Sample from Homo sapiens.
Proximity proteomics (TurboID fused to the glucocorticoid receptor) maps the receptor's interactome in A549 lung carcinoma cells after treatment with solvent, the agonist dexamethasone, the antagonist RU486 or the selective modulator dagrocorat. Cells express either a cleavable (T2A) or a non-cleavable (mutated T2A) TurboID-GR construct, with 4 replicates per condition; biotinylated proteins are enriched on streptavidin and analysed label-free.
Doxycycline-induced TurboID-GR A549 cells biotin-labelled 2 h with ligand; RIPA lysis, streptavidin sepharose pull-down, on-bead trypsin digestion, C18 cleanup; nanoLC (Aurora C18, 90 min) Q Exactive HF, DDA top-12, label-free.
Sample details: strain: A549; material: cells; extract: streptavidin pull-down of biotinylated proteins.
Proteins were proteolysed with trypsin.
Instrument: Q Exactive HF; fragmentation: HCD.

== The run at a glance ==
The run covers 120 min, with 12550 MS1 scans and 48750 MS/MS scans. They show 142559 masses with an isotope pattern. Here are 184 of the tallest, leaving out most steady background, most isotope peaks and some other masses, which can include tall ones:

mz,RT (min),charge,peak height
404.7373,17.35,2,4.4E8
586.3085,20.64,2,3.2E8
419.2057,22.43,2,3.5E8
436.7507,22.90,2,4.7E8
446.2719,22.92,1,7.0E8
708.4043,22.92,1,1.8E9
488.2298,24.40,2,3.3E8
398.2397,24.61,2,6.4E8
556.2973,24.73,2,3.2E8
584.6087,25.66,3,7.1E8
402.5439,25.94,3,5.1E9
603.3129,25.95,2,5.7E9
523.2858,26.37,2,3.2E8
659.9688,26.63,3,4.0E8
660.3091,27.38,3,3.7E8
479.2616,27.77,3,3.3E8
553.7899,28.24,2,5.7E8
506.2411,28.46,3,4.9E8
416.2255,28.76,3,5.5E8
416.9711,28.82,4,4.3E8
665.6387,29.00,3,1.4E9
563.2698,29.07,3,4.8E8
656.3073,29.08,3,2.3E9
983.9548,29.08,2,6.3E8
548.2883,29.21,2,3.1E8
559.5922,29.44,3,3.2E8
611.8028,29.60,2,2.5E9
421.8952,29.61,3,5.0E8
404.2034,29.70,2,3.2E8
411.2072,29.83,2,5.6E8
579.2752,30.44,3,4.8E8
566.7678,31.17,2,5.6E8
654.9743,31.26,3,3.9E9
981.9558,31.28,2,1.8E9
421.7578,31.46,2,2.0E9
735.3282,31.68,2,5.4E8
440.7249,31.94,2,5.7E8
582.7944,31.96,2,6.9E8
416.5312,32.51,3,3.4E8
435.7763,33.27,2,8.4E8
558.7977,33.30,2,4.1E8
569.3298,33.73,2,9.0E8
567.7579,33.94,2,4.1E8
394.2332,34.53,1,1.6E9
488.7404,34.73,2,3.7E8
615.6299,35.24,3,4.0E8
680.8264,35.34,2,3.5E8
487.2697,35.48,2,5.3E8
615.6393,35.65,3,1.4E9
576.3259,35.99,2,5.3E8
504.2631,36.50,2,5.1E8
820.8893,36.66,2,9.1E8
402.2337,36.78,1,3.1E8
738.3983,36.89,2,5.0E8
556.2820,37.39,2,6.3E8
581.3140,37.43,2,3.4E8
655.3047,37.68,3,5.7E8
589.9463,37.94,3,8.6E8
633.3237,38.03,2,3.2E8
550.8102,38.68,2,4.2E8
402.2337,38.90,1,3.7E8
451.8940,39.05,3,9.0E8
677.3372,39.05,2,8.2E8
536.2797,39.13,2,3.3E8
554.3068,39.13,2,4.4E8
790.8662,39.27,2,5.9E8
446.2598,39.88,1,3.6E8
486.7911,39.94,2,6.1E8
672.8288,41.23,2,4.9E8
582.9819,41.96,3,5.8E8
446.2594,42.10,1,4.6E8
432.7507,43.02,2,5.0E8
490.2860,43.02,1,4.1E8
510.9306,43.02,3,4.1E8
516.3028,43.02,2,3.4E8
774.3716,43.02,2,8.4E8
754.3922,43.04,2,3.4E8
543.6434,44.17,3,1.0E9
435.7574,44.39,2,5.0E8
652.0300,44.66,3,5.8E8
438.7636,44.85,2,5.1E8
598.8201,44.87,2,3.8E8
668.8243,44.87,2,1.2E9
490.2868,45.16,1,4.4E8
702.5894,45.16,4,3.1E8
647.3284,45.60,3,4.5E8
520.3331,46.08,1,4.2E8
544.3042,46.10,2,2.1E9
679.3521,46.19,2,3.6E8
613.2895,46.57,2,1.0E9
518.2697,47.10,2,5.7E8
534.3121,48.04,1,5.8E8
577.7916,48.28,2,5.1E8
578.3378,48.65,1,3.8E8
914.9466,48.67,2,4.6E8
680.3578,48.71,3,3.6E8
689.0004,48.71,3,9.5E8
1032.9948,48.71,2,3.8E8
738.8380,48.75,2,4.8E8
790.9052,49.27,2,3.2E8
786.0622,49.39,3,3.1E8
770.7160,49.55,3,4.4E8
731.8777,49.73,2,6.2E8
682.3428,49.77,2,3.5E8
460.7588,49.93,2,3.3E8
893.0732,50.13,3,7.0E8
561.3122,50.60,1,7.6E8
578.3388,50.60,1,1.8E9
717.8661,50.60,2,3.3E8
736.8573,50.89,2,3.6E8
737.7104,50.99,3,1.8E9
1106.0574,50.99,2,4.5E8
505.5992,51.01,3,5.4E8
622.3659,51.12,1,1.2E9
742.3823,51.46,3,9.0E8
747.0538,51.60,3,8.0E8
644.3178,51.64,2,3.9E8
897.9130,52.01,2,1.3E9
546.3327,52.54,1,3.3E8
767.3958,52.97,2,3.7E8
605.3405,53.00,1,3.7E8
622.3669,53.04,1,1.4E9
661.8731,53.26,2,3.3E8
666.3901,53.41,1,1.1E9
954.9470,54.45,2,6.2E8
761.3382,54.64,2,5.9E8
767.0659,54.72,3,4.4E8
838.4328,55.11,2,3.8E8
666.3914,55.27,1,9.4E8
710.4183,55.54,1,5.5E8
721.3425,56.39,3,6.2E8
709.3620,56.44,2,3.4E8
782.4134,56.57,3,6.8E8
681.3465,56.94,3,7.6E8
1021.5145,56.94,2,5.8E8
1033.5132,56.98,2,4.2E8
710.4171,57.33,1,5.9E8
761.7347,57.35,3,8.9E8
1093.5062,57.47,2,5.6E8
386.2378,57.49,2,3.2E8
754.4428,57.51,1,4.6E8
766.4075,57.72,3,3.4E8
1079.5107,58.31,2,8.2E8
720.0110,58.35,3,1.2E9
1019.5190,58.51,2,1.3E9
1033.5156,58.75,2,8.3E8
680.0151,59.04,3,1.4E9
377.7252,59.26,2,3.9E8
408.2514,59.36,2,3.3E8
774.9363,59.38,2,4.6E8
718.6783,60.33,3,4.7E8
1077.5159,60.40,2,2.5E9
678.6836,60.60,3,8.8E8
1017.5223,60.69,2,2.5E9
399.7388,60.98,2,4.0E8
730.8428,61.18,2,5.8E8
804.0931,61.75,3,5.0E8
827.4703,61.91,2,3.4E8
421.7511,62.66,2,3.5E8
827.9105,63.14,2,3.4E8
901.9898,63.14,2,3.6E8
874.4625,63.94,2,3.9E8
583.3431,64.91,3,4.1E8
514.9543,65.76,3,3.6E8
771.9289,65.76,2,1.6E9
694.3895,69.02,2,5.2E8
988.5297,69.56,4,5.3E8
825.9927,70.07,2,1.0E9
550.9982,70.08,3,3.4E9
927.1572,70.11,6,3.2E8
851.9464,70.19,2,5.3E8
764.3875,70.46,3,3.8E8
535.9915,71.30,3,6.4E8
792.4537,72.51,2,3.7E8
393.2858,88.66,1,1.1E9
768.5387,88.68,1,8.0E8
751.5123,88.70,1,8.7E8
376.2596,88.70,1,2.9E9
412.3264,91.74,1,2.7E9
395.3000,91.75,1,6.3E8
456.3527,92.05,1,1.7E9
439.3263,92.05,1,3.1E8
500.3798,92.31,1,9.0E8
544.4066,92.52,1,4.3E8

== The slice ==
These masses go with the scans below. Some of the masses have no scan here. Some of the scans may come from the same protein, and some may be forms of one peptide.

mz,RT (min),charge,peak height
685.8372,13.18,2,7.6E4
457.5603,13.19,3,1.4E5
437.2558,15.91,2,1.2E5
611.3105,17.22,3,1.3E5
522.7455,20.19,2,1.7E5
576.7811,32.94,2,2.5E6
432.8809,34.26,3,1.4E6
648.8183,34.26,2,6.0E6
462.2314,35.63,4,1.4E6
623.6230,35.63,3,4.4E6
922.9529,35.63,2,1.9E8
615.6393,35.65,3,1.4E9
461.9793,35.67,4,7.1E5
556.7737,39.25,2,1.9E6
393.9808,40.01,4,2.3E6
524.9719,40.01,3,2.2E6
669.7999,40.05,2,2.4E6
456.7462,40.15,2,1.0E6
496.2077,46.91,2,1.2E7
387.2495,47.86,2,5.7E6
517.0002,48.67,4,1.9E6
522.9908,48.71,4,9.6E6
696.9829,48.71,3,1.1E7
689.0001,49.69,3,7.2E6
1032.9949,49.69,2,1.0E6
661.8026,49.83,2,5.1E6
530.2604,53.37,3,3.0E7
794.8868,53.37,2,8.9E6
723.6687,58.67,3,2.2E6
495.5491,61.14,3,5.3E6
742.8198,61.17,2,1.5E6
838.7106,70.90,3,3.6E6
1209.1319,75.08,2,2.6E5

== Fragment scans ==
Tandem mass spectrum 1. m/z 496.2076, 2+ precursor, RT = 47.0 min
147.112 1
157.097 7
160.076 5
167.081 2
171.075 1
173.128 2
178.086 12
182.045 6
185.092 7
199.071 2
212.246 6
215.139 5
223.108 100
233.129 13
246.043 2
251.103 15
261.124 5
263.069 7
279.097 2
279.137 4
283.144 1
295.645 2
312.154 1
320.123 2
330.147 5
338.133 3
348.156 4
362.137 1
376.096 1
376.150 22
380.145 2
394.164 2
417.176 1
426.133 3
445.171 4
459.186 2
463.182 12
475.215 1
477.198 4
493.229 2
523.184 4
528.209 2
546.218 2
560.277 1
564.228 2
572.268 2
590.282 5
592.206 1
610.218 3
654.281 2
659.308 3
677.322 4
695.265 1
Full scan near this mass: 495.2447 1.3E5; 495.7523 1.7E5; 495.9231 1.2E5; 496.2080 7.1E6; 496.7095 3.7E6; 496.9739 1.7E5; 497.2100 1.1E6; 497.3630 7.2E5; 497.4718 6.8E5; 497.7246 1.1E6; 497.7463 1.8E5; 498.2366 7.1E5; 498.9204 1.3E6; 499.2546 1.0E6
Assigned peaks: [(157.097, "int. SP-CO"), (167.081, "int. SP-H2O"), (185.092, "int. SP"), (215.139, "y2-CH4SO+"), (223.108, "a2+"), (233.129, "int. PY-CO"), (251.103, "b2+"), (261.124, "int. PY"), (263.069, "int. DM(+15.99)"), (279.097, "int. YD"), (279.137, "y2+"), (320.123, "b3-H2O+"), (330.147, "int. YSP-H2O"), (338.133, "b3+"), (348.156, "int. YSP"), (376.150, "y3-H2O+"), (394.164, "y3+"), (417.176, "b4-H2O+"), (426.133, "int. YDM(+15.99)"), (463.182, "int. SPYD"), (493.229, "y4-CH4SO+"), (523.184, "int. PYDM(+15.99)"), (590.282, "y5-CH4SO+"), (654.281, "y5+"), (695.265, "b6-H2O+")]
Best hit: SYSPYDM(+15.99)L [95%]
Source protein: Annexin A2 (ANXA2, P07355) (or a close relative)

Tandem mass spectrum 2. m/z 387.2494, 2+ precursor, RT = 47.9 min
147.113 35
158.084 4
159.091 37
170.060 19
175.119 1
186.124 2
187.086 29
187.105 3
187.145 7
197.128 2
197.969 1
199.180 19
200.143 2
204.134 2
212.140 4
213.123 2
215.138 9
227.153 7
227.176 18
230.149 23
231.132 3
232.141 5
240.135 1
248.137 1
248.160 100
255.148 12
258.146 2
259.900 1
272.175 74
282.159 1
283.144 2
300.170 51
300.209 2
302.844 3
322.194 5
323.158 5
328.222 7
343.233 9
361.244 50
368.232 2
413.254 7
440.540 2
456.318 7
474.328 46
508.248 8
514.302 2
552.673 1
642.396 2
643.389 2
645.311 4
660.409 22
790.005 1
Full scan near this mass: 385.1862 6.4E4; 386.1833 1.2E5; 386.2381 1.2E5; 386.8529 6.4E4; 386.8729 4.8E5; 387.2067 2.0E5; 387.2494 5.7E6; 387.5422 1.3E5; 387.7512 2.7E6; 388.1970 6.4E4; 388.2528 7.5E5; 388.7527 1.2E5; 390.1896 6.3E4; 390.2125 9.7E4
Assigned peaks: [(147.113, "y1+"), (186.124, "b2+"), (187.145, "int. LT-CO"), (197.128, "int. LT-H2O"), (215.138, "int. LT"), (272.175, "a3+"), (282.159, "b3-H2O+"), (283.144, "b3-NH3+"), (300.170, "b3+"), (328.222, "int. LTI"), (343.233, "y3-H2O+"), (361.244, "y3+"), (413.254, "b4+"), (456.318, "y4-H2O+"), (474.328, "y4+"), (514.302, "b5+")]
Best hit: GKNLTIK [95%]
Source protein: Fatty acid-binding protein 5 (FABP5, Q01469)

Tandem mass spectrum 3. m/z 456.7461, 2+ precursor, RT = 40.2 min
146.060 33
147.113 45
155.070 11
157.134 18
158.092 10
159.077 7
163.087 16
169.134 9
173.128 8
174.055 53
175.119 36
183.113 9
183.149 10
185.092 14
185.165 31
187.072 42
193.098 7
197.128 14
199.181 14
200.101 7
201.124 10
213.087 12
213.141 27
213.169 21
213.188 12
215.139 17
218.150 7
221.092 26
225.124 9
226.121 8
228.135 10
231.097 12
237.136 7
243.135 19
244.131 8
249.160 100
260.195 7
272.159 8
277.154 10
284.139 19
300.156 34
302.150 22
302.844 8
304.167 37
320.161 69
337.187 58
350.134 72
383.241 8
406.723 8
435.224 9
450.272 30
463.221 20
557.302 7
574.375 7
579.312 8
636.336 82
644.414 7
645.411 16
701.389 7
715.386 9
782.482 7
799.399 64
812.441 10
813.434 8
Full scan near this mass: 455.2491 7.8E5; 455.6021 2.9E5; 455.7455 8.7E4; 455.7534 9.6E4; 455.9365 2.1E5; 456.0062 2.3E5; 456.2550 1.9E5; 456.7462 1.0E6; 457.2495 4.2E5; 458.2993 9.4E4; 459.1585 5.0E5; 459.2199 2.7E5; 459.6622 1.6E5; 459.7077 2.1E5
Assigned peaks: [(147.113, "y1+"), (249.160, "a2+"), (277.154, "b2+"), (300.156, "int. GEL"), (320.161, "y2-NH3+"), (337.187, "y2+"), (350.134, "int. YGE"), (435.224, "a4+"), (450.272, "y3+"), (463.221, "b4+"), (579.312, "y4+"), (636.336, "y5+"), (799.399, "y6+")]
Best hit: IYGELW(+3.99)K [90%]
Source protein: Protein MEMO1 (MEMO1, Q9Y316)

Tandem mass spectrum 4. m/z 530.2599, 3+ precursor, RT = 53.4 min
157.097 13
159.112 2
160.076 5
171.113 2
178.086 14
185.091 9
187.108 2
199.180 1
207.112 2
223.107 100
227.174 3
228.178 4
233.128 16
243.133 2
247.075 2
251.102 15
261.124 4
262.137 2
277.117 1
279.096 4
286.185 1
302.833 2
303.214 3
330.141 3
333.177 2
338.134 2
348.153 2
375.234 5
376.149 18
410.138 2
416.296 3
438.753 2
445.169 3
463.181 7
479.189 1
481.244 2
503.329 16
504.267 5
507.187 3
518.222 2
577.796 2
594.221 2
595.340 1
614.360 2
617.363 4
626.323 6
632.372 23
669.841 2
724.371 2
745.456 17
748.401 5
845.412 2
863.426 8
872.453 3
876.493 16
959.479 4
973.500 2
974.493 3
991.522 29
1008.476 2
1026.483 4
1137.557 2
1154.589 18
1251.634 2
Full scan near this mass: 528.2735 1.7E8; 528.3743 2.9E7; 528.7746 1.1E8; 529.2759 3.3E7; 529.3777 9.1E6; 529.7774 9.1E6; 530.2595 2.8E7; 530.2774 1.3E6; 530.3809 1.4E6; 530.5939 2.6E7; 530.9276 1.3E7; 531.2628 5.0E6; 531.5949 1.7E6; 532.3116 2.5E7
Compared with scan 1, the neutral mass is about 597.36 Da heavier. The peaks in common include that scan's b2+ and b3+. Moved by the same mass: scan 1's y2+ to 876.493 (y7+ here), y3+ to 991.522 (y8+ here), y5+ to 1251.634 (y10+ here).
Assigned peaks: [(157.097, "int. SP-CO"), (185.091, "int. SP"), (223.107, "a2+"), (233.128, "int. PY-CO"), (243.133, "int. LE"), (247.075, "int. DM"), (251.102, "b2+"), (261.124, "int. PY"), (279.096, "int. YD"), (286.185, "y2-NH3+"), (303.214, "y2+"), (338.134, "b3+"), (348.153, "int. YSP"), (376.149, "int. PYD"), (410.138, "int. YDM"), (416.296, "y3+"), (438.753, "y7++"), (463.181, "int. SPYD"), (503.329, "y4+"), (507.187, "int. PYDM"), (577.796, "y9++"), (614.360, "y5-H2O+"), (626.323, "y10++"), (632.372, "y5+"), (669.841, "y11++"), (745.456, "y6+"), (876.493, "y7+"), (973.500, "y8-H2O+"), (974.493, "y8-NH3+"), (991.522, "y8+"), (1137.557, "y9-NH3+"), (1154.589, "y9+"), (1251.634, "y10+")]
Best hit: SYSPYDMLESIRK [99%]
Source protein: Annexin A2 (ANXA2, P07355) (or a close relative)

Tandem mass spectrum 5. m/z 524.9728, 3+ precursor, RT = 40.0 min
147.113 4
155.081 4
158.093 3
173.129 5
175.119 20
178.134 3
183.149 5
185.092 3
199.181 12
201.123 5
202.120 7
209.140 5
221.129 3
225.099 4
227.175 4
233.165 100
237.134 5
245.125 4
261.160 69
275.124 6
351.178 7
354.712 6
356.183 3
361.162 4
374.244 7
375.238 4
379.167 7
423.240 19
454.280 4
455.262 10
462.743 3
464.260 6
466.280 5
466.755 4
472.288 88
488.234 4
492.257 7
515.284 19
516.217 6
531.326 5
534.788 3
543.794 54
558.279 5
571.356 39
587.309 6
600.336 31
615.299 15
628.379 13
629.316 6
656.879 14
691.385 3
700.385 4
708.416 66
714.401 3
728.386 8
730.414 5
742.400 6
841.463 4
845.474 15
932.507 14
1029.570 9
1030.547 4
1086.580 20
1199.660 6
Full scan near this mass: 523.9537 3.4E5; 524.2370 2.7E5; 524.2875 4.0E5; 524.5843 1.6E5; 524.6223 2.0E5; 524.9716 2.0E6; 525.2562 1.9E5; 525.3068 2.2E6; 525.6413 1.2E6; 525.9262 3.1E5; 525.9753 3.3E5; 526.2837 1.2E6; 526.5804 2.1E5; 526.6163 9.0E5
Assigned peaks: [(155.081, "int. GP"), (158.093, "y1-NH3+"), (173.129, "int. LS-CO"), (175.119, "y1+"), (185.092, "int. PS"), (199.181, "int. IL-CO"), (201.123, "int. LS"), (209.140, "int. HV-CO"), (225.099, "int. SH"), (227.175, "int. IL"), (233.165, "a2+"), (237.134, "int. HV"), (245.125, "y2-NH3+"), (261.160, "b2+"), (275.124, "int. HH"), (354.712, "y6++"), (374.244, "b3+"), (375.238, "y3+"), (423.240, "y7++"), (454.280, "y4-H2O+"), (455.262, "y4-NH3+"), (466.755, "y8++"), (472.288, "y4+"), (515.284, "y9++"), (534.788, "y10-H2O++"), (543.794, "y10++"), (558.279, "int. PSHHV"), (571.356, "y5+"), (600.336, "y11++"), (656.879, "y12++"), (691.385, "y6-NH3+"), (708.416, "y6+"), (730.414, "y13++"), (845.474, "y7+"), (932.507, "y8+"), (1086.580, "y10+"), (1199.660, "y11+")]
Best hit: IFILGPSHHVPLSR [99%]
Source protein: Protein MEMO1 (MEMO1, Q9Y316)

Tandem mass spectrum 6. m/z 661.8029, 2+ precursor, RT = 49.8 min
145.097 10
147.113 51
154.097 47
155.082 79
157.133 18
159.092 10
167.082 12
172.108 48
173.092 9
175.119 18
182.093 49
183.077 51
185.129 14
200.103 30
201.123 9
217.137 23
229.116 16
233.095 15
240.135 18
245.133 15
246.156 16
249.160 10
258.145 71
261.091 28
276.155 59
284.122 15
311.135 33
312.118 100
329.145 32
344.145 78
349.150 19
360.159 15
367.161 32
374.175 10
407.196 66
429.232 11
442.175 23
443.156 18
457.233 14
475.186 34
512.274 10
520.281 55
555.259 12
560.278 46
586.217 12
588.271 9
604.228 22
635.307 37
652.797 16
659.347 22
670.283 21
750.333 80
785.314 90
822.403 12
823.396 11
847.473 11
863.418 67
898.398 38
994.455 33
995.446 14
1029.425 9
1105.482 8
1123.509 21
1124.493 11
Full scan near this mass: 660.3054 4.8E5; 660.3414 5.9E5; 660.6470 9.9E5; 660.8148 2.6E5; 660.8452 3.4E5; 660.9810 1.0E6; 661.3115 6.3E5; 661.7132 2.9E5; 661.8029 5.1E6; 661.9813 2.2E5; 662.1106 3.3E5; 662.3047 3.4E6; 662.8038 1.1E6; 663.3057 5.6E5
Assigned peaks: [(147.113, "y1+"), (172.108, "a2+"), (182.093, "b2-H2O+"), (183.077, "b2-NH3+"), (200.103, "b2+"), (201.123, "int. LD-CO"), (217.137, "int. ML-CO"), (229.116, "int. LD"), (233.095, "int. EM-CO"), (245.133, "int. ML"), (258.145, "y2-H2O+"), (261.091, "int. EM"), (276.155, "y2+"), (311.135, "b3-H2O+"), (312.118, "b3-NH3+"), (329.145, "b3+"), (344.145, "int. LDD"), (360.159, "int. MLD"), (367.161, "y6-NH3++"), (374.175, "int. EML"), (407.196, "y3+"), (442.175, "b4-H2O+"), (443.156, "b4-NH3+"), (475.186, "int. MLDD"), (520.281, "y4+"), (555.259, "b5-H2O+"), (635.307, "y5+"), (652.797, "precursor-H2O++"), (670.283, "b6-H2O+"), (750.333, "y6+"), (785.314, "b7-H2O+"), (863.418, "y7+"), (898.398, "b8-H2O+"), (994.455, "y8+"), (1105.482, "y9-H2O+"), (1123.509, "y9+")]
Best hit: QAEMLDDLMEK [99%]
Source protein: Adenylate kinase 2, mitochondrial (AK2, P54819)

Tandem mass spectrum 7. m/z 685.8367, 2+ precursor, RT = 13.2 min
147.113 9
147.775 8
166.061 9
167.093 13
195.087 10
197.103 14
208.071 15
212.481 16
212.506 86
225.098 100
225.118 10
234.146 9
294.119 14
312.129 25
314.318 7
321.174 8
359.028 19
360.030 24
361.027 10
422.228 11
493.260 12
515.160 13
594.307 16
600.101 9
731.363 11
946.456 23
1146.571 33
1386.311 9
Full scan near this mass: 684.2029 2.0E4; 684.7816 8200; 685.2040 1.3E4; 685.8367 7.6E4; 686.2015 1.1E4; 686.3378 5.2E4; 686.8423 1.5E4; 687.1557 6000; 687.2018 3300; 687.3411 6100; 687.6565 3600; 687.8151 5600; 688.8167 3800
Assigned peaks: [(147.113, "y1+"), (197.103, "a2+"), (225.098, "b2+"), (234.146, "y2+"), (294.119, "b3-H2O+"), (312.129, "b3+"), (321.174, "y3+"), (493.260, "y5+"), (594.307, "y6+"), (731.363, "y7+"), (946.456, "y9+"), (1146.571, "y11+")]
Best hit: SHSLSQHTATSSK [99%]
Source protein: Nuclear pore complex protein Nup153 (NUP153, P49790)

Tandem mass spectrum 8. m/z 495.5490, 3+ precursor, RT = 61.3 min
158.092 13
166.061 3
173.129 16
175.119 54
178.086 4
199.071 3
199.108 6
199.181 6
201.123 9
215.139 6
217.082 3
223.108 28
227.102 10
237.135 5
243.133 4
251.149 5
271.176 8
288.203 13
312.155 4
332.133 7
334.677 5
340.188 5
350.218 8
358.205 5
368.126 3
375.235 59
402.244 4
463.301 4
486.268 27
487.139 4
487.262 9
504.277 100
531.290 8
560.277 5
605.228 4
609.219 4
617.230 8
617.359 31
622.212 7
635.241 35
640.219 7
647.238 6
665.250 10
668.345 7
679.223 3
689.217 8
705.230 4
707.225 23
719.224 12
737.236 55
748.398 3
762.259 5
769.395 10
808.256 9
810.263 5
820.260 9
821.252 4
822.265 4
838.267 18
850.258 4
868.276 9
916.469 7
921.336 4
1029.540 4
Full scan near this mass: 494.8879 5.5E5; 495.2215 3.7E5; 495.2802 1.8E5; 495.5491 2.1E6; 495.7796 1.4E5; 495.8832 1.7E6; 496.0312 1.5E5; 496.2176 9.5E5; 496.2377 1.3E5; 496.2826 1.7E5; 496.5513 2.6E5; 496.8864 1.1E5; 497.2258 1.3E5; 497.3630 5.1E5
Assigned peaks: [(158.092, "y1-NH3+"), (173.129, "int. SI-CO"), (175.119, "y1+"), (199.071, "int. ES-H2O"), (201.123, "int. SI"), (215.139, "int. LE-CO"), (217.082, "int. ES"), (223.108, "a2+"), (243.133, "int. LE"), (271.176, "y2-NH3+"), (288.203, "y2+"), (358.205, "y3-NH3+"), (375.235, "y3+"), (486.268, "y4-H2O+"), (487.139, "int. SPYD(+23.96)"), (504.277, "y4+"), (617.359, "y5+"), (719.224, "b6-H2O+"), (737.236, "b6+"), (748.398, "y6+"), (850.258, "b7-H2O+"), (868.276, "b7+")]
Best hit: SYSPYDMLESIR with an aluminium ion in place of three protons (+23.958 Da); the site is not settled [90%]
Source protein: Annexin A2 (ANXA2, P07355) (or a close relative)

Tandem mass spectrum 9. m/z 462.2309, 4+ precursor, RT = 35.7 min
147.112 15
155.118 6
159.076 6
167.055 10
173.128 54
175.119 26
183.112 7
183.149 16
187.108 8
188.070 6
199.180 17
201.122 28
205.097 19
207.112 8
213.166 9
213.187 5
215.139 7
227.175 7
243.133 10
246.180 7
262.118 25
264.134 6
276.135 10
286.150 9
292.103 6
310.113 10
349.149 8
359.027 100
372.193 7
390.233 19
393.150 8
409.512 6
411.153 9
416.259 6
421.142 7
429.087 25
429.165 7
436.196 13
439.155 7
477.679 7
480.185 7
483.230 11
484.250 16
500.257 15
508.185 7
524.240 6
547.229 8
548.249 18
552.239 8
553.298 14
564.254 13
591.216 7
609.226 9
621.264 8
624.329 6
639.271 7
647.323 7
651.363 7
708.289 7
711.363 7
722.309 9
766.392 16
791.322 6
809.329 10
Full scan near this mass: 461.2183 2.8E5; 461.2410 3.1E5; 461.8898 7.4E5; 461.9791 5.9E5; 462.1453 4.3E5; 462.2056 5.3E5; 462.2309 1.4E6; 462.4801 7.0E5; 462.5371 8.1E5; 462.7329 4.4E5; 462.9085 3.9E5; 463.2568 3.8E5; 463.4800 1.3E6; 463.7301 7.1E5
Assigned peaks: [(147.112, "y1+"), (173.128, "a2+"), (183.112, "b2-H2O+"), (187.108, "y4-NH3++"), (201.122, "b2+"), (246.180, "y2+"), (310.113, "int. GDH"), (390.233, "y4+"), (439.155, "int. EGDH"), (553.298, "y5+"), (624.329, "y6+"), (711.363, "y7+")]
Best hit: LSLEGDHSTPPSAYGSVK picked at isotope +1 [90%]
Source protein: Annexin A2 (ANXA2, P07355) (or a close relative)

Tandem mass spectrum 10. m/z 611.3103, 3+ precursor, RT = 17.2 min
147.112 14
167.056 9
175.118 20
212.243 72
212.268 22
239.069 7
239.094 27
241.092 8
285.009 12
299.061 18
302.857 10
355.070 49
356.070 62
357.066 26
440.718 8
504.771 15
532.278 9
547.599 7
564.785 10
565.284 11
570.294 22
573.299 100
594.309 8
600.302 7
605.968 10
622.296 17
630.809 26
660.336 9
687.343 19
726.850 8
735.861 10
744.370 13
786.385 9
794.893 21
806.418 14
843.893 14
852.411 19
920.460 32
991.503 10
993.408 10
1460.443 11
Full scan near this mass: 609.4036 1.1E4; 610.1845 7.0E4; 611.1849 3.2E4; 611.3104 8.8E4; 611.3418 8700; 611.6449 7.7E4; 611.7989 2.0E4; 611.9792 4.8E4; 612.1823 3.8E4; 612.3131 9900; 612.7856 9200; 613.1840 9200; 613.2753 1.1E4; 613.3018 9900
Assigned peaks: [(175.118, "y1+"), (504.771, "y9++"), (564.785, "y10-NH3++"), (565.284, "y10-NH3++ M+1"), (570.294, "y5+"), (573.299, "y10++"), (622.296, "y11-NH3++"), (630.809, "y11++"), (687.343, "b6+"), (735.861, "y13-NH3++"), (744.370, "y13++"), (786.385, "y14-NH3++"), (794.893, "y14++"), (806.418, "y7-NH3+"), (843.893, "y15-NH3++"), (852.411, "y15++"), (991.503, "y9-NH3+")]
Best hit: KDTNIDHGQPRPPSNR [99%]
Source protein: Transcription intermediary factor 1-alpha (TRIM24, O15164)

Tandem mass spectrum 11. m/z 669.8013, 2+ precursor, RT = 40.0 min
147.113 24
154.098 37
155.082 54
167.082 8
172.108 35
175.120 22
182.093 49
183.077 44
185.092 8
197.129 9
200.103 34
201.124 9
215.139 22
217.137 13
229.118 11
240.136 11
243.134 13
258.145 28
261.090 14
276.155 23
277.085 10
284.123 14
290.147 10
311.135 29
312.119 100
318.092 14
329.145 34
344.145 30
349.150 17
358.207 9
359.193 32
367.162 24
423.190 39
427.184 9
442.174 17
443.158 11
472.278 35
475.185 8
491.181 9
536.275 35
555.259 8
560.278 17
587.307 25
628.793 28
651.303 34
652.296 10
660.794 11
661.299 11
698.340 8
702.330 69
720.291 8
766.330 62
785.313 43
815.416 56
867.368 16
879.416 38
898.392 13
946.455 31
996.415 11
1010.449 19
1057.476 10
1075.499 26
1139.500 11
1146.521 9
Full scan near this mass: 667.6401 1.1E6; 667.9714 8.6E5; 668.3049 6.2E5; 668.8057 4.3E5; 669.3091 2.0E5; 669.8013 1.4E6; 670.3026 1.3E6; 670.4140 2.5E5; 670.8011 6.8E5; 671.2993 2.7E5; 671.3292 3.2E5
Relative to scan 6, this peptide measures about 16.00 Da heavier. Shared peaks include that scan's b2+, b3+, y1+ and y2+. Moved by the same mass: that scan's y3+ to 423.190, y4+ to 536.275, y5+ to 651.303, y6+ to 766.330, y7+ to 879.416.
Assigned peaks: [(147.113, "y1+"), (172.108, "a2+"), (182.093, "b2-H2O+"), (183.077, "b2-NH3+"), (200.103, "b2+"), (201.124, "int. LD-CO"), (229.118, "int. LD"), (258.145, "y2-H2O+"), (261.090, "int. EM"), (276.155, "y2+"), (277.085, "int. M(+15.99)E"), (311.135, "b3-H2O+"), (312.119, "b3-NH3+"), (329.145, "b3+"), (344.145, "int. LDD"), (359.193, "y3-CH4SO+"), (423.190, "y3+"), (442.174, "b4-H2O+"), (443.158, "b4-NH3+"), (472.278, "y4-CH4SO+"), (475.185, "int. MLDD"), (491.181, "int. DDLM(+15.99)"), (536.275, "y4+"), (555.259, "b5-H2O+"), (587.307, "y5-CH4SO+"), (651.303, "y5+"), (660.794, "precursor-H2O++"), (661.299, "precursor-H2O++ M+1"), (702.330, "y6-CH4SO+"), (766.330, "y6+"), (785.313, "b7-H2O+"), (815.416, "y7-CH4SO+"), (879.416, "y7+"), (898.392, "b8-H2O+"), (946.455, "y8-CH4SO+"), (1010.449, "y8+"), (1075.499, "y9-CH4SO+"), (1139.500, "y9+")]
Best hit: QAEMLDDLM(+15.99)EK [99%]
Source protein: Adenylate kinase 2, mitochondrial (AK2, P54819)

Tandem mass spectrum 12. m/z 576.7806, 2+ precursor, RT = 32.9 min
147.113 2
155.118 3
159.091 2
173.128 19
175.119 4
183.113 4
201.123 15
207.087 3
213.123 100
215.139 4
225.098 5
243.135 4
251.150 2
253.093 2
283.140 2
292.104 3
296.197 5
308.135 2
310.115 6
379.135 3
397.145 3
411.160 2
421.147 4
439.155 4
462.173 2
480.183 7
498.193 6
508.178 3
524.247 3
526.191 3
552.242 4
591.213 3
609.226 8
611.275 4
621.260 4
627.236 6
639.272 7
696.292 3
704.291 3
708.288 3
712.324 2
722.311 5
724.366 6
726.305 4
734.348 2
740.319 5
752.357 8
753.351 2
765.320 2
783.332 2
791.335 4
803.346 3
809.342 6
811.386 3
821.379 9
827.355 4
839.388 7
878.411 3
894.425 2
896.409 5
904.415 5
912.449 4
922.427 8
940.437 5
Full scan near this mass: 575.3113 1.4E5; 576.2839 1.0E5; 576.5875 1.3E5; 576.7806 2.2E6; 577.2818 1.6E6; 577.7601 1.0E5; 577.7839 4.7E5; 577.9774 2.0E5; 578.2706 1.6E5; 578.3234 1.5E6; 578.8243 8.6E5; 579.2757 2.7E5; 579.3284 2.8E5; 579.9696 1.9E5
Assigned peaks: [(173.128, "a2+"), (183.113, "b2-H2O+"), (201.123, "b2+"), (207.087, "int. HS-H2O"), (213.123, "y2+"), (215.139, "int. LE-CO"), (225.098, "int. HS"), (243.135, "int. LE"), (253.093, "int. DH"), (296.197, "b3-H2O+"), (310.115, "int. GDH"), (397.145, "int. GDHS"), (439.155, "int. EGDH"), (724.366, "a7+"), (734.348, "b7-H2O+"), (752.357, "b7+"), (821.379, "b8-H2O+"), (839.388, "b8+"), (922.427, "b9-H2O+"), (940.437, "b9+")]
Best hit: LSLEGDHSTPP [65%]
Source protein: Annexin A2 (ANXA2, P07355) (or a close relative), if the peptide is right

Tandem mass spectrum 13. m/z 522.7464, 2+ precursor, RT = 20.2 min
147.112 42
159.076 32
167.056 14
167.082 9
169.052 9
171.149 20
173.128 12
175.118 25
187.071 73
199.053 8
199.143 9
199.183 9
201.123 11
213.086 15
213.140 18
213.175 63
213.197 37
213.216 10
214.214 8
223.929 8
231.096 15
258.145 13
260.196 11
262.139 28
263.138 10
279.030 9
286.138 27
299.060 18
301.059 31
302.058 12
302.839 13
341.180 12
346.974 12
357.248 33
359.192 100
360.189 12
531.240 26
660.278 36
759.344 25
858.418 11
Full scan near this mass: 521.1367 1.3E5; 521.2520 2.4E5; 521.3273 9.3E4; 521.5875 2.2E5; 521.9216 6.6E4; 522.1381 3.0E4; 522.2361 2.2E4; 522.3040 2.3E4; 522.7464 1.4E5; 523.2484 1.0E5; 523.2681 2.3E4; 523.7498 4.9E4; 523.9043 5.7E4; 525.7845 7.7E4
Assigned peaks: [(147.112, "y1+"), (159.076, "a2+"), (171.149, "int. VV-CO"), (187.071, "b2+"), (199.143, "int. VV"), (213.086, "int. DP"), (258.145, "a3+"), (262.139, "y2+"), (286.138, "b3+"), (341.180, "y3-H2O+"), (359.192, "y3+"), (531.240, "y5+"), (660.278, "y6+"), (759.344, "y7+"), (858.418, "y8+")]
Best hit: GEVVEGDPDK [99%]
Source protein: Mitochondrial import inner membrane translocase subunit TIM44 (TIMM44, O43615)

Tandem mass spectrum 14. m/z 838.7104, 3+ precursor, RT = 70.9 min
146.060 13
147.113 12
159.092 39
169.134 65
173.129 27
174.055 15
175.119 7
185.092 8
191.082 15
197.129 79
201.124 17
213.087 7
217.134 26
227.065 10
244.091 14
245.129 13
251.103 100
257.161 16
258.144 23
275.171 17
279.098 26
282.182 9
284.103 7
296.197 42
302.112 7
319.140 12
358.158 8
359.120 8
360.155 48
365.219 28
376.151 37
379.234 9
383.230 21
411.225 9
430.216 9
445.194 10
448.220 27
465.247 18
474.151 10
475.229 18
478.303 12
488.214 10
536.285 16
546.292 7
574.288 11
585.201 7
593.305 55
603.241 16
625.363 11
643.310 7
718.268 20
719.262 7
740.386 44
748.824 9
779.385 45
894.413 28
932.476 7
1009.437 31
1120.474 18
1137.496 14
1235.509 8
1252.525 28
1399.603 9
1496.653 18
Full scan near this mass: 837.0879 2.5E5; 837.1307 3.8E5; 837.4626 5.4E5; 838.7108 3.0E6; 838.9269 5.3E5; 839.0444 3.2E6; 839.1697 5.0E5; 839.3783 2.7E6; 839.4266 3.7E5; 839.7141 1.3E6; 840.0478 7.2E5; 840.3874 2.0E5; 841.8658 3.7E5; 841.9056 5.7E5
Assigned peaks: [(147.113, "y1+"), (159.092, "imm W"), (169.134, "int. PV-CO"), (173.129, "int. SI-CO"), (185.092, "int. DP-CO"), (197.129, "int. PV"), (201.124, "int. SI"), (213.087, "int. DP"), (217.134, "int. PF-CO"), (244.091, "int. DQ"), (245.129, "int. PF"), (251.103, "a2+"), (257.161, "y2-H2O+"), (258.144, "y2-NH3+"), (275.171, "y2+"), (279.098, "b2+"), (296.197, "int. PVV"), (302.112, "int. DW"), (319.140, "int. W(+3.99)Q"), (359.120, "int. DQD"), (360.155, "int. DPF"), (376.151, "b3+"), (383.230, "int. PVVS"), (445.194, "int. SIED"), (448.220, "y3-NH3+"), (465.247, "y3+"), (474.151, "int. DQDD"), (488.214, "int. PFDQ"), (536.285, "y4+"), (546.292, "a5+"), (574.288, "b5+"), (593.305, "y5+"), (603.241, "int. PFDQD"), (643.310, "b6-H2O+"), (718.268, "int. PFDQDD"), (748.824, "y12++"), (779.385, "y6+"), (894.413, "y7+"), (1009.437, "y8+"), (1120.474, "y9-NH3+"), (1137.496, "y9+"), (1235.509, "y10-NH3+"), (1252.525, "y10+"), (1399.603, "y11+"), (1496.653, "y12+")]
Best hit: DYPVVSIEDPFDQDDWGAW(+3.99)QK [90%]
Source protein: Alpha-enolase (ENO1, P06733)

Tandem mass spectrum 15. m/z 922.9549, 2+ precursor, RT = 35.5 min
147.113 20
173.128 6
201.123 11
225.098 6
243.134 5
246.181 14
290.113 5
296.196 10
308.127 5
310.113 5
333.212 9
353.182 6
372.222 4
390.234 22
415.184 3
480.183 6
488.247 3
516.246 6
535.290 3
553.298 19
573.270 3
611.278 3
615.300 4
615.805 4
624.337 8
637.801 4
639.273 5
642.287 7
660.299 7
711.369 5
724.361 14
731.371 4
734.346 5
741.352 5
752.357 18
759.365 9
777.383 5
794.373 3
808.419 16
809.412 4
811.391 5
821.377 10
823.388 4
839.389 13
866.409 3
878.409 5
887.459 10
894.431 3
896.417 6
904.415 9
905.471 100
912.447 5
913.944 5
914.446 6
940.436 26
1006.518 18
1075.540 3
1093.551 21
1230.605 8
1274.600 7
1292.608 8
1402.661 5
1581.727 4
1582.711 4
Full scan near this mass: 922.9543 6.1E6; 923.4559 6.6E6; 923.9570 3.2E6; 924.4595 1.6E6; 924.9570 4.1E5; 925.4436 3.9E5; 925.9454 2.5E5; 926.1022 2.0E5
Assigned peaks: [(147.113, "y1+"), (173.128, "a2+"), (201.123, "b2+"), (225.098, "int. HS"), (243.134, "int. LE"), (246.181, "y2+"), (296.196, "b3-H2O+"), (310.113, "int. GDH"), (333.212, "y3+"), (353.182, "int. PPSA"), (372.222, "y4-H2O+"), (390.234, "y4+"), (415.184, "int. LEGD"), (516.246, "int. PPSAY"), (535.290, "y5-H2O+"), (553.298, "y5+"), (573.270, "int. PPSAYG"), (615.300, "b6+"), (615.805, "y12++"), (624.337, "y6+"), (637.801, "b13-H2O++"), (711.369, "y7+"), (724.361, "a7+"), (734.346, "b7-H2O+"), (752.357, "b7+"), (808.419, "y8+"), (811.391, "a8+"), (821.377, "b8-H2O+"), (839.389, "b8+"), (866.409, "y17++"), (887.459, "y9-H2O+"), (905.471, "y9+"), (912.447, "a9+"), (913.944, "precursor-H2O++"), (914.446, "precursor-NH3++"), (940.436, "b9+"), (1006.518, "y10+"), (1075.540, "y11-H2O+"), (1093.551, "y11+"), (1230.605, "y12+"), (1274.600, "b13-H2O+"), (1292.608, "b13+"), (1402.661, "y14+"), (1581.727, "b16-H2O+")]
Best hit: LSLEGDHSTPPSAYGSVK [99%]
Source protein: Annexin A2 (ANXA2, P07355) (or a close relative)

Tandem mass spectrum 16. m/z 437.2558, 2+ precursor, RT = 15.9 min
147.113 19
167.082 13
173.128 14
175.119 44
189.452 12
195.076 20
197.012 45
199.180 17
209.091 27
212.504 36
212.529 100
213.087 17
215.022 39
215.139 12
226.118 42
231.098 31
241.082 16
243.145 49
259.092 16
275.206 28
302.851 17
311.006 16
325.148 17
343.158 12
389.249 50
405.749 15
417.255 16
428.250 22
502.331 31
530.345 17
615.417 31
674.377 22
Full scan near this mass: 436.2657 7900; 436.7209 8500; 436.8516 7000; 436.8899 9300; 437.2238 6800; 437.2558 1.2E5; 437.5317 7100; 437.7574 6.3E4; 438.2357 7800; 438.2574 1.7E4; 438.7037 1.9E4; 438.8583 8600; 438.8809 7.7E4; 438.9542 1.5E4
Assigned peaks: [(147.113, "y1+"), (231.098, "a2+"), (241.082, "b2-H2O+"), (259.092, "b2+"), (275.206, "y2+"), (389.249, "y3+"), (428.250, "precursor-H2O++"), (502.331, "y4+"), (615.417, "y5+")]
Best hit: EELINKK [50%] / EEILNKK [50%]
The I/L forms fit the peaks equally well.
Source protein: DNA repair protein RAD50 (RAD50, Q92878) (or a close relative)

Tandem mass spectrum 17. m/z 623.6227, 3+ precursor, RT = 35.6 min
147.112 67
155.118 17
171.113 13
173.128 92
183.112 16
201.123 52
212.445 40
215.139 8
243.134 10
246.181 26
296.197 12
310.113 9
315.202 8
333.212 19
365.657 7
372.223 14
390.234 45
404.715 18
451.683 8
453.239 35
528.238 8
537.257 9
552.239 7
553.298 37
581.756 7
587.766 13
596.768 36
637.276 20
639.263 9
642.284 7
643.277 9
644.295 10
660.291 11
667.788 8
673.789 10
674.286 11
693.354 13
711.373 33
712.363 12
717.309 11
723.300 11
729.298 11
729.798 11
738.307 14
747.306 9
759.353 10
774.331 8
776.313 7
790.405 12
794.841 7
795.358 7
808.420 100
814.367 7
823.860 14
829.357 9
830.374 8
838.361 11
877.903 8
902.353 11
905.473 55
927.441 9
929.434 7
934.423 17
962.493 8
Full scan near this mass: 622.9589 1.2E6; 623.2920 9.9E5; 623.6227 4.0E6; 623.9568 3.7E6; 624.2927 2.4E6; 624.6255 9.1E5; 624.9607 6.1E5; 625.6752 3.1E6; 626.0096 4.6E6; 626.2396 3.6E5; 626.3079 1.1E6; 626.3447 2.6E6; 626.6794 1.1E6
Compared with scan 15, the neutral mass is about 23.95 Da heavier. Shared peaks include that scan's y1+, y2+, y3+, y4+, y5+, y7+, y8+ and y9+. Shifted by that mass: that scan's b6+ to 639.263, b7+ to 776.313.
Assigned peaks: [(147.112, "y1+"), (173.128, "a2+"), (183.112, "b2-H2O+"), (201.123, "b2+"), (246.181, "y2+"), (296.197, "b3-H2O+"), (310.113, "int. GDH"), (315.202, "y3-H2O+"), (333.212, "y3+"), (372.223, "y4-H2O+"), (390.234, "y4+"), (404.715, "y8++"), (453.239, "y9++"), (553.298, "y5+"), (639.263, "b6+"), (693.354, "y7-H2O+"), (711.373, "y7+"), (776.313, "b7+"), (790.405, "y8-H2O+"), (808.420, "y8+"), (905.473, "y9+")]
Best hit: LSLEGDHSTPPSAYGSVK plus an aluminium ion in place of three protons (+23.958 Da), site not determined [90%]
Source protein: Annexin A2 (ANXA2, P07355) (or a close relative)

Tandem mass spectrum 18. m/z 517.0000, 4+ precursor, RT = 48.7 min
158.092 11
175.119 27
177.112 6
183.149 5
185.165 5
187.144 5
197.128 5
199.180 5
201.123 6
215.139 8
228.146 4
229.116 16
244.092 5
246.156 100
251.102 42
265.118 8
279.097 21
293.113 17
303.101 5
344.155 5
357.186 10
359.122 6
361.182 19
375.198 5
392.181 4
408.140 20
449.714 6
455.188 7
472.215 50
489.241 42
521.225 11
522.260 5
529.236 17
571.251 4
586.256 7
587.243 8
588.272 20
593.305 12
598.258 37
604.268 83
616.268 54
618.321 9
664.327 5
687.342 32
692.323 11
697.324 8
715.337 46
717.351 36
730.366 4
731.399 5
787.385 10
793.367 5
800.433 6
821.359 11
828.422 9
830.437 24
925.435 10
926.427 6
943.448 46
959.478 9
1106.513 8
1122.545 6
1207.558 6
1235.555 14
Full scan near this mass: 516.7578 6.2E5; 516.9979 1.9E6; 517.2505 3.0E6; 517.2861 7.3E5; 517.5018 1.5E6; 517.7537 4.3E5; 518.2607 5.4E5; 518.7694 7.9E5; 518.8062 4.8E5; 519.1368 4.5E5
Assigned peaks: [(158.092, "y1-NH3+"), (175.119, "y1+"), (201.123, "int. ID-CO"), (228.146, "b2+"), (229.116, "int. ID"), (244.092, "int. DQ"), (246.156, "y2+"), (251.102, "int. DY-CO"), (265.118, "b5++"), (279.097, "int. DY"), (293.113, "int. YE"), (344.155, "y3-NH3+"), (357.186, "b3+"), (359.122, "int. DQD"), (361.182, "y3+"), (392.181, "int. IDY"), (408.140, "int. DYE"), (455.188, "b4-NH3+"), (472.215, "b4+"), (489.241, "y4+"), (521.225, "int. IDYE"), (529.236, "b5+"), (586.256, "y5-H2O+"), (587.243, "y5-NH3+"), (588.272, "a6+"), (598.258, "b6-H2O+"), (604.268, "y5+"), (616.268, "b6+"), (687.342, "a7+"), (697.324, "b7-H2O+"), (715.337, "b7+"), (717.351, "y6+"), (828.422, "b8+"), (830.437, "y7+"), (925.435, "b9-H2O+"), (926.427, "b9-NH3+"), (943.448, "b9+"), (959.478, "y8+"), (1106.513, "b10+"), (1122.545, "y9+"), (1207.558, "a11+"), (1235.555, "b11+")]
Best hit: RAEDGSVIDYELIDQDAR [99%]
Source protein: Annexin A2 (ANXA2, P07355)

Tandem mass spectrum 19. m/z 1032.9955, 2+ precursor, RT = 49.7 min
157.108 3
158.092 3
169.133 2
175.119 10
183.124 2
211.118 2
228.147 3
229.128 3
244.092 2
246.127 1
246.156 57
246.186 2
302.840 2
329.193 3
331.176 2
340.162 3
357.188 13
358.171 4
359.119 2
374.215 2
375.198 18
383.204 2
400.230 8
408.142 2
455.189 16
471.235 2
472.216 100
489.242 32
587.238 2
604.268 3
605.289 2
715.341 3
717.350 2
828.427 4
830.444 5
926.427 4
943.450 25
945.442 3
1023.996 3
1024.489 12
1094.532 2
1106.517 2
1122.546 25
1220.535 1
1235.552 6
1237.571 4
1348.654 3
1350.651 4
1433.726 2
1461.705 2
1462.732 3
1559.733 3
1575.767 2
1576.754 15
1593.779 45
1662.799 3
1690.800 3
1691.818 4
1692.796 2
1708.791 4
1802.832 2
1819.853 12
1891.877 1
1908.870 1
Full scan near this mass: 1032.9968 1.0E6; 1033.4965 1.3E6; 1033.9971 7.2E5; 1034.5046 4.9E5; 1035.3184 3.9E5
Same neutral mass as scan 18, at another charge. Recurring here: that scan's b11+, y1+, y2+, y4+, y5+, y6+, y7+ and y9+.
Assigned peaks: [(157.108, "y1-H2O+"), (158.092, "y1-NH3+"), (175.119, "y1+"), (211.118, "b2-NH3+"), (228.147, "b2+"), (229.128, "y2-NH3+"), (244.092, "int. DQ"), (246.156, "y2+"), (329.193, "a3+"), (340.162, "b3-NH3+"), (357.188, "b3+"), (359.119, "int. DQD"), (408.142, "int. DYE"), (455.189, "b4-NH3+"), (471.235, "y4-H2O+"), (472.216, "b4+"), (489.242, "y4+"), (587.238, "y5-NH3+"), (604.268, "y5+"), (715.341, "b7+"), (717.350, "y6+"), (828.427, "b8+"), (830.444, "y7+"), (926.427, "b9-NH3+"), (943.450, "b9+"), (1023.996, "precursor-H2O++"), (1024.489, "precursor-NH3++"), (1106.517, "b10+"), (1122.546, "y9+"), (1220.535, "y10-NH3+"), (1235.552, "b11+"), (1237.571, "y10+"), (1348.654, "b12+"), (1350.651, "y11+"), (1433.726, "a13+"), (1461.705, "b13+"), (1559.733, "b14-NH3+"), (1575.767, "y14-H2O+"), (1576.754, "b14+"), (1593.779, "y14+"), (1690.800, "y15-H2O+"), (1708.791, "y15+"), (1802.832, "b16-NH3+"), (1819.853, "b16+"), (1891.877, "y17-NH3+"), (1908.870, "y17+")]
Best hit: RAEDGSVIDYELIDQDAR [99%]
Source protein: Annexin A2 (ANXA2, P07355)

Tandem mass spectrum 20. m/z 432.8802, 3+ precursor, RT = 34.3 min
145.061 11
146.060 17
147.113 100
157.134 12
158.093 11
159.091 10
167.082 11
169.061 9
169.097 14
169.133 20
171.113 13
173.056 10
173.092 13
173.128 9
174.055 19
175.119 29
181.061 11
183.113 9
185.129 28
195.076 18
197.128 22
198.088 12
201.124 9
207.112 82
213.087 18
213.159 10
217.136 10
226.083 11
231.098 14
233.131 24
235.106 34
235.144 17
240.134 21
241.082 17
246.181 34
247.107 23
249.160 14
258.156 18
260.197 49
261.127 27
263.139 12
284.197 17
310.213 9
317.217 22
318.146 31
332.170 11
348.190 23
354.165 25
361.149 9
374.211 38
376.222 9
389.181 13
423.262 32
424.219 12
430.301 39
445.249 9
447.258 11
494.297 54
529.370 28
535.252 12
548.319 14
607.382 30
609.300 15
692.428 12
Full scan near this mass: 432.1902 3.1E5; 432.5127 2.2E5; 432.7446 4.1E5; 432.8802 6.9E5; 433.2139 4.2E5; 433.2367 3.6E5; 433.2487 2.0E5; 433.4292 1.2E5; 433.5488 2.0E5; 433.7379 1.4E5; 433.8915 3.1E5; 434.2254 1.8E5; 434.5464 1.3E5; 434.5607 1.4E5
Assigned peaks: [(147.113, "y1+"), (159.091, "imm W"), (169.097, "y2++"), (197.128, "b2-CH4SO+"), (233.131, "a2+"), (261.127, "b2+"), (310.213, "b3-CH4SO+"), (374.211, "b3+"), (424.219, "y3+"), (445.249, "b4+"), (535.252, "y4-NH3+"), (609.300, "y5+")]
Best hit: M(+15.99)LLADQGQSW(+3.99)K [85%]
Source protein: Glutathione S-transferase P (GSTP1, P09211)

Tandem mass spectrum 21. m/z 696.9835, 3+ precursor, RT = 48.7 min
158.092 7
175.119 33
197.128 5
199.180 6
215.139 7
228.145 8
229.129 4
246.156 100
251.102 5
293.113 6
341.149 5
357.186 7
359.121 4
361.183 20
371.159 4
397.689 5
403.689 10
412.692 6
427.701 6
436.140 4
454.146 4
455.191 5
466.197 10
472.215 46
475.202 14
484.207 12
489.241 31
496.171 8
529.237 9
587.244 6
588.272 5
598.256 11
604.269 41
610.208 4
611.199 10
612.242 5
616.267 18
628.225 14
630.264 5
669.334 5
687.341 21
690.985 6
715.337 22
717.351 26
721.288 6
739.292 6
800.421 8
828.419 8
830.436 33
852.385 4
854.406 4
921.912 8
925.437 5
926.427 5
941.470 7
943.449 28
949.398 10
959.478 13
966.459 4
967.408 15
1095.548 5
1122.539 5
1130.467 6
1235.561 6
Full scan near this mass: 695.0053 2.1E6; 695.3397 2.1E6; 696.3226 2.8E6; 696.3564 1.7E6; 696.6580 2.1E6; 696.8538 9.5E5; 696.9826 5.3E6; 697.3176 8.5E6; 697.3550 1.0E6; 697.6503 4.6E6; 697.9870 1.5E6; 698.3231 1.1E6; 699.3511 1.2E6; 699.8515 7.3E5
Compared with scan 19, the neutral mass is about 23.95 Da heavier. Shared peaks include scan 19's b3+, y1+, y2+, y4+, y5+, y6+, y7+ and y9+. Moved by the same mass: scan 19's b4+ to 496.171, b7+ to 739.292, b8+ to 852.385, b9+ to 967.408, b10+ to 1130.467.
Assigned peaks: [(158.092, "y1-NH3+"), (175.119, "y1+"), (228.145, "b2+"), (229.129, "y2-NH3+"), (246.156, "y2+"), (293.113, "int. YE"), (357.186, "b3+"), (359.121, "int. DQD"), (361.183, "y3+"), (472.215, "y4-NH3+"), (475.202, "b9-H2O++"), (484.207, "b9++"), (489.241, "y4+"), (496.171, "b4+"), (587.244, "y5-NH3+"), (604.269, "y5+"), (630.264, "b11++"), (690.985, "precursor-H2O+++"), (717.351, "y6+"), (721.288, "b7-H2O+"), (739.292, "b7+"), (830.436, "y7+"), (852.385, "b8+"), (941.470, "y8-H2O+"), (949.398, "b9-H2O+"), (959.478, "y8+"), (967.408, "b9+"), (1122.539, "y9+"), (1130.467, "b10+")]
Best hit: RAEDGSVIDYELIDQDAR and an aluminium ion in place of three protons (+23.958 Da), position not fixed by the fragments [90%]
Source protein: Annexin A2 (ANXA2, P07355)

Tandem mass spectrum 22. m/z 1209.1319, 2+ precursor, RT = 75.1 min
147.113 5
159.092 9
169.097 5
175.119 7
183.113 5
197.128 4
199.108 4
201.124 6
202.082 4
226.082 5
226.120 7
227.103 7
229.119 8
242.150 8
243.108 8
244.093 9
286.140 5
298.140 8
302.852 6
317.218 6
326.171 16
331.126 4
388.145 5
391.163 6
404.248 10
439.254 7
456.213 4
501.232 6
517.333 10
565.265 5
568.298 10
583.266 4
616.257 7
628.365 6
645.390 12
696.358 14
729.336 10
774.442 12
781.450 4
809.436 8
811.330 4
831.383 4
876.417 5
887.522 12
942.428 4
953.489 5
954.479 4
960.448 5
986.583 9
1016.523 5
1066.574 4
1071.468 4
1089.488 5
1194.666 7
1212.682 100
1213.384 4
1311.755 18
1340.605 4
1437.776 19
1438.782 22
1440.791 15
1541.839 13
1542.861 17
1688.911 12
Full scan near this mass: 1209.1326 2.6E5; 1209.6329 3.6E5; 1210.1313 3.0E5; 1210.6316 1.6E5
Assigned peaks: [(147.113, "y1+"), (197.128, "int. VP"), (199.108, "int. PE-CO"), (201.124, "a2+"), (202.082, "int. SN"), (226.082, "int. NE-H2O"), (227.103, "int. PE"), (229.119, "b2+"), (242.150, "int. QL"), (244.093, "int. NE"), (286.140, "int. DLG"), (317.218, "y3+"), (326.171, "int. EVP"), (331.126, "int. SNE"), (388.145, "int. GSNE"), (391.163, "int. NEF"), (404.248, "y4+"), (439.254, "int. PEVL"), (517.333, "y5+"), (568.298, "int. PEVLE"), (583.266, "b6-NH3+"), (628.365, "y6-NH3+"), (645.390, "y6+"), (696.358, "int. PEVLEQ"), (729.336, "b7+"), (774.442, "y7+"), (876.417, "b8+"), (887.522, "y8+"), (986.583, "y9+"), (1089.488, "b10-NH3+"), (1194.666, "y11-H2O+"), (1212.682, "y11+"), (1311.755, "y12+"), (1440.791, "y13+"), (1541.839, "y14+"), (1688.911, "y15+")]
Best hit: LDLGSNEFTEVPEVLEQLSGLK [99%]
Source protein: Erbin (ERBIN, Q96RT1)

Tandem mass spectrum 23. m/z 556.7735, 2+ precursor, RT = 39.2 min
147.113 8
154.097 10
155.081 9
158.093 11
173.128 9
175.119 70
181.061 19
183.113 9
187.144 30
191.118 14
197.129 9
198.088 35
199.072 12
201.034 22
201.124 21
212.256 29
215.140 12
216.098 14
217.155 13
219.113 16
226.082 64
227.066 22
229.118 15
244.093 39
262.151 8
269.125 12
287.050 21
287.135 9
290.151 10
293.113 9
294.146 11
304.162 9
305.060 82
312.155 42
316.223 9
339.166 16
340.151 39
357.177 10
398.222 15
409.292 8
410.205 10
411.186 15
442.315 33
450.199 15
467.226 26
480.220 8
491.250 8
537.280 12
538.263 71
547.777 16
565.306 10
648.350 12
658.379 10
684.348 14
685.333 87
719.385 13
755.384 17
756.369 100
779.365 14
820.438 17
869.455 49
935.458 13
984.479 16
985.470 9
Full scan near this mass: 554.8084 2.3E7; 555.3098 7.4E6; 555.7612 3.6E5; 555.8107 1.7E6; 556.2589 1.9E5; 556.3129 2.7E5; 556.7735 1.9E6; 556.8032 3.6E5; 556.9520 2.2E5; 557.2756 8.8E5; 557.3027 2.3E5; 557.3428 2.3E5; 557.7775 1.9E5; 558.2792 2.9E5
Assigned peaks: [(158.093, "y1-NH3+"), (175.119, "y1+"), (191.118, "int. AF-CO"), (201.124, "int. DI-CO"), (216.098, "a2+"), (219.113, "int. AF"), (226.082, "b2-H2O+"), (227.066, "b2-NH3+"), (229.118, "int. DI"), (244.093, "b2+"), (287.135, "y2-NH3+"), (290.151, "int. AFA"), (293.113, "int. YQ(+0.98)"), (304.162, "y2+"), (339.166, "b3-H2O+"), (340.151, "b3-NH3+"), (357.177, "b3+"), (410.205, "b4-H2O+"), (411.186, "b4-NH3+"), (450.199, "y3-NH3+"), (467.226, "y3+"), (538.263, "y4+"), (685.333, "y5+"), (756.369, "y6+"), (869.455, "y7+"), (984.479, "y8+")]
Best hit: QDIAFAYQ(+0.98)R [99%]
Source protein: Annexin A2 (ANXA2, P07355)

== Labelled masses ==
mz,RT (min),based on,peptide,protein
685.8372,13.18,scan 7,SHSLSQHTATSSK,NUP153
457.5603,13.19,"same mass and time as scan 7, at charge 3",SHSLSQHTATSSK,NUP153
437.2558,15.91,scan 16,EELINKK (I or L uncertain),RAD50 (or a close relative)
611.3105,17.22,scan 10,KDTNIDHGQPRPPSNR,TRIM24
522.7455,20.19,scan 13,GEVVEGDPDK,TIMM44
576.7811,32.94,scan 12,LSLEGDHSTPP (uncertain),"ANXA2 (or a close relative), if the peptide is right"
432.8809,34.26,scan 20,M(+15.99)LLADQGQSW(+3.99)K,GSTP1
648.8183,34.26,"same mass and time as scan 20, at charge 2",M(+15.99)LLADQGQSW(+3.99)K,GSTP1
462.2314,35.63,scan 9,LSLEGDHSTPPSAYGSVK picked at isotope +1,ANXA2 (or a close relative)
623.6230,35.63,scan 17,"LSLEGDHSTPPSAYGSVK plus an aluminium ion in place of three protons (+23.958 Da), site not determined",ANXA2 (or a close relative)
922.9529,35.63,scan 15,LSLEGDHSTPPSAYGSVK,ANXA2 (or a close relative)
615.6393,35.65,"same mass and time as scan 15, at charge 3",LSLEGDHSTPPSAYGSVK,ANXA2 (or a close relative)
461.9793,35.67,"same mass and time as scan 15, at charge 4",LSLEGDHSTPPSAYGSVK,ANXA2 (or a close relative)
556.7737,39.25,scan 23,QDIAFAYQ(+0.98)R,ANXA2
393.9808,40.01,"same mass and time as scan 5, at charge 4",IFILGPSHHVPLSR,MEMO1
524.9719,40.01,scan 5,IFILGPSHHVPLSR,MEMO1
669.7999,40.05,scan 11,QAEMLDDLM(+15.99)EK,AK2
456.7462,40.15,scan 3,IYGELW(+3.99)K,MEMO1
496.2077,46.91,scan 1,SYSPYDM(+15.99)L,ANXA2 (or a close relative)
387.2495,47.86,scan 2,GKNLTIK,FABP5
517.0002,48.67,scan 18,RAEDGSVIDYELIDQDAR,ANXA2
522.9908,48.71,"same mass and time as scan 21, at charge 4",RAEDGSVIDYELIDQDAR + an aluminium ion in place of three protons (+23.958 Da) (site open),ANXA2
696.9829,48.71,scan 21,RAEDGSVIDYELIDQDAR + an aluminium ion in place of three protons (+23.958 Da) (site open),ANXA2
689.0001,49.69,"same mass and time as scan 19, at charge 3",RAEDGSVIDYELIDQDAR,ANXA2
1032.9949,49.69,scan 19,RAEDGSVIDYELIDQDAR,ANXA2
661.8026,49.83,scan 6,QAEMLDDLMEK,AK2
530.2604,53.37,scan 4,SYSPYDMLESIRK,ANXA2 (or a close relative)
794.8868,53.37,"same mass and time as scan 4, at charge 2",SYSPYDMLESIRK,ANXA2 (or a close relative)
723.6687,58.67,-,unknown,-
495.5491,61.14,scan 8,SYSPYDMLESIR + an aluminium ion in place of three protons (+23.958 Da) (site open),ANXA2 (or a close relative)
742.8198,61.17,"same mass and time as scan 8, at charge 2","SYSPYDMLESIR and an aluminium ion in place of three protons (+23.958 Da), position not fixed by the fragments",ANXA2 (or a close relative)
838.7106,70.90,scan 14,DYPVVSIEDPFDQDDWGAW(+3.99)QK,ENO1
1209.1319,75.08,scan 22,LDLGSNEFTEVPEVLEQLSGLK,ERBIN

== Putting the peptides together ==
- Scans 1, 4, 8, 9, 15, 17, 18, 19, 21 and 23: 6 peptides of Annexin A2 (ANXA2, P07355). These scans cover residues 11-28, 69-77, 179-196 and 234-246 of its 339 residues. 4 of the peptides could also come from a close relative. Scan 12 may belong here too.
- Scans 3 and 5: 2 peptides of Protein MEMO1 (MEMO1, Q9Y316). These scans cover residues 74-87 and 109-115 of its 297 residues.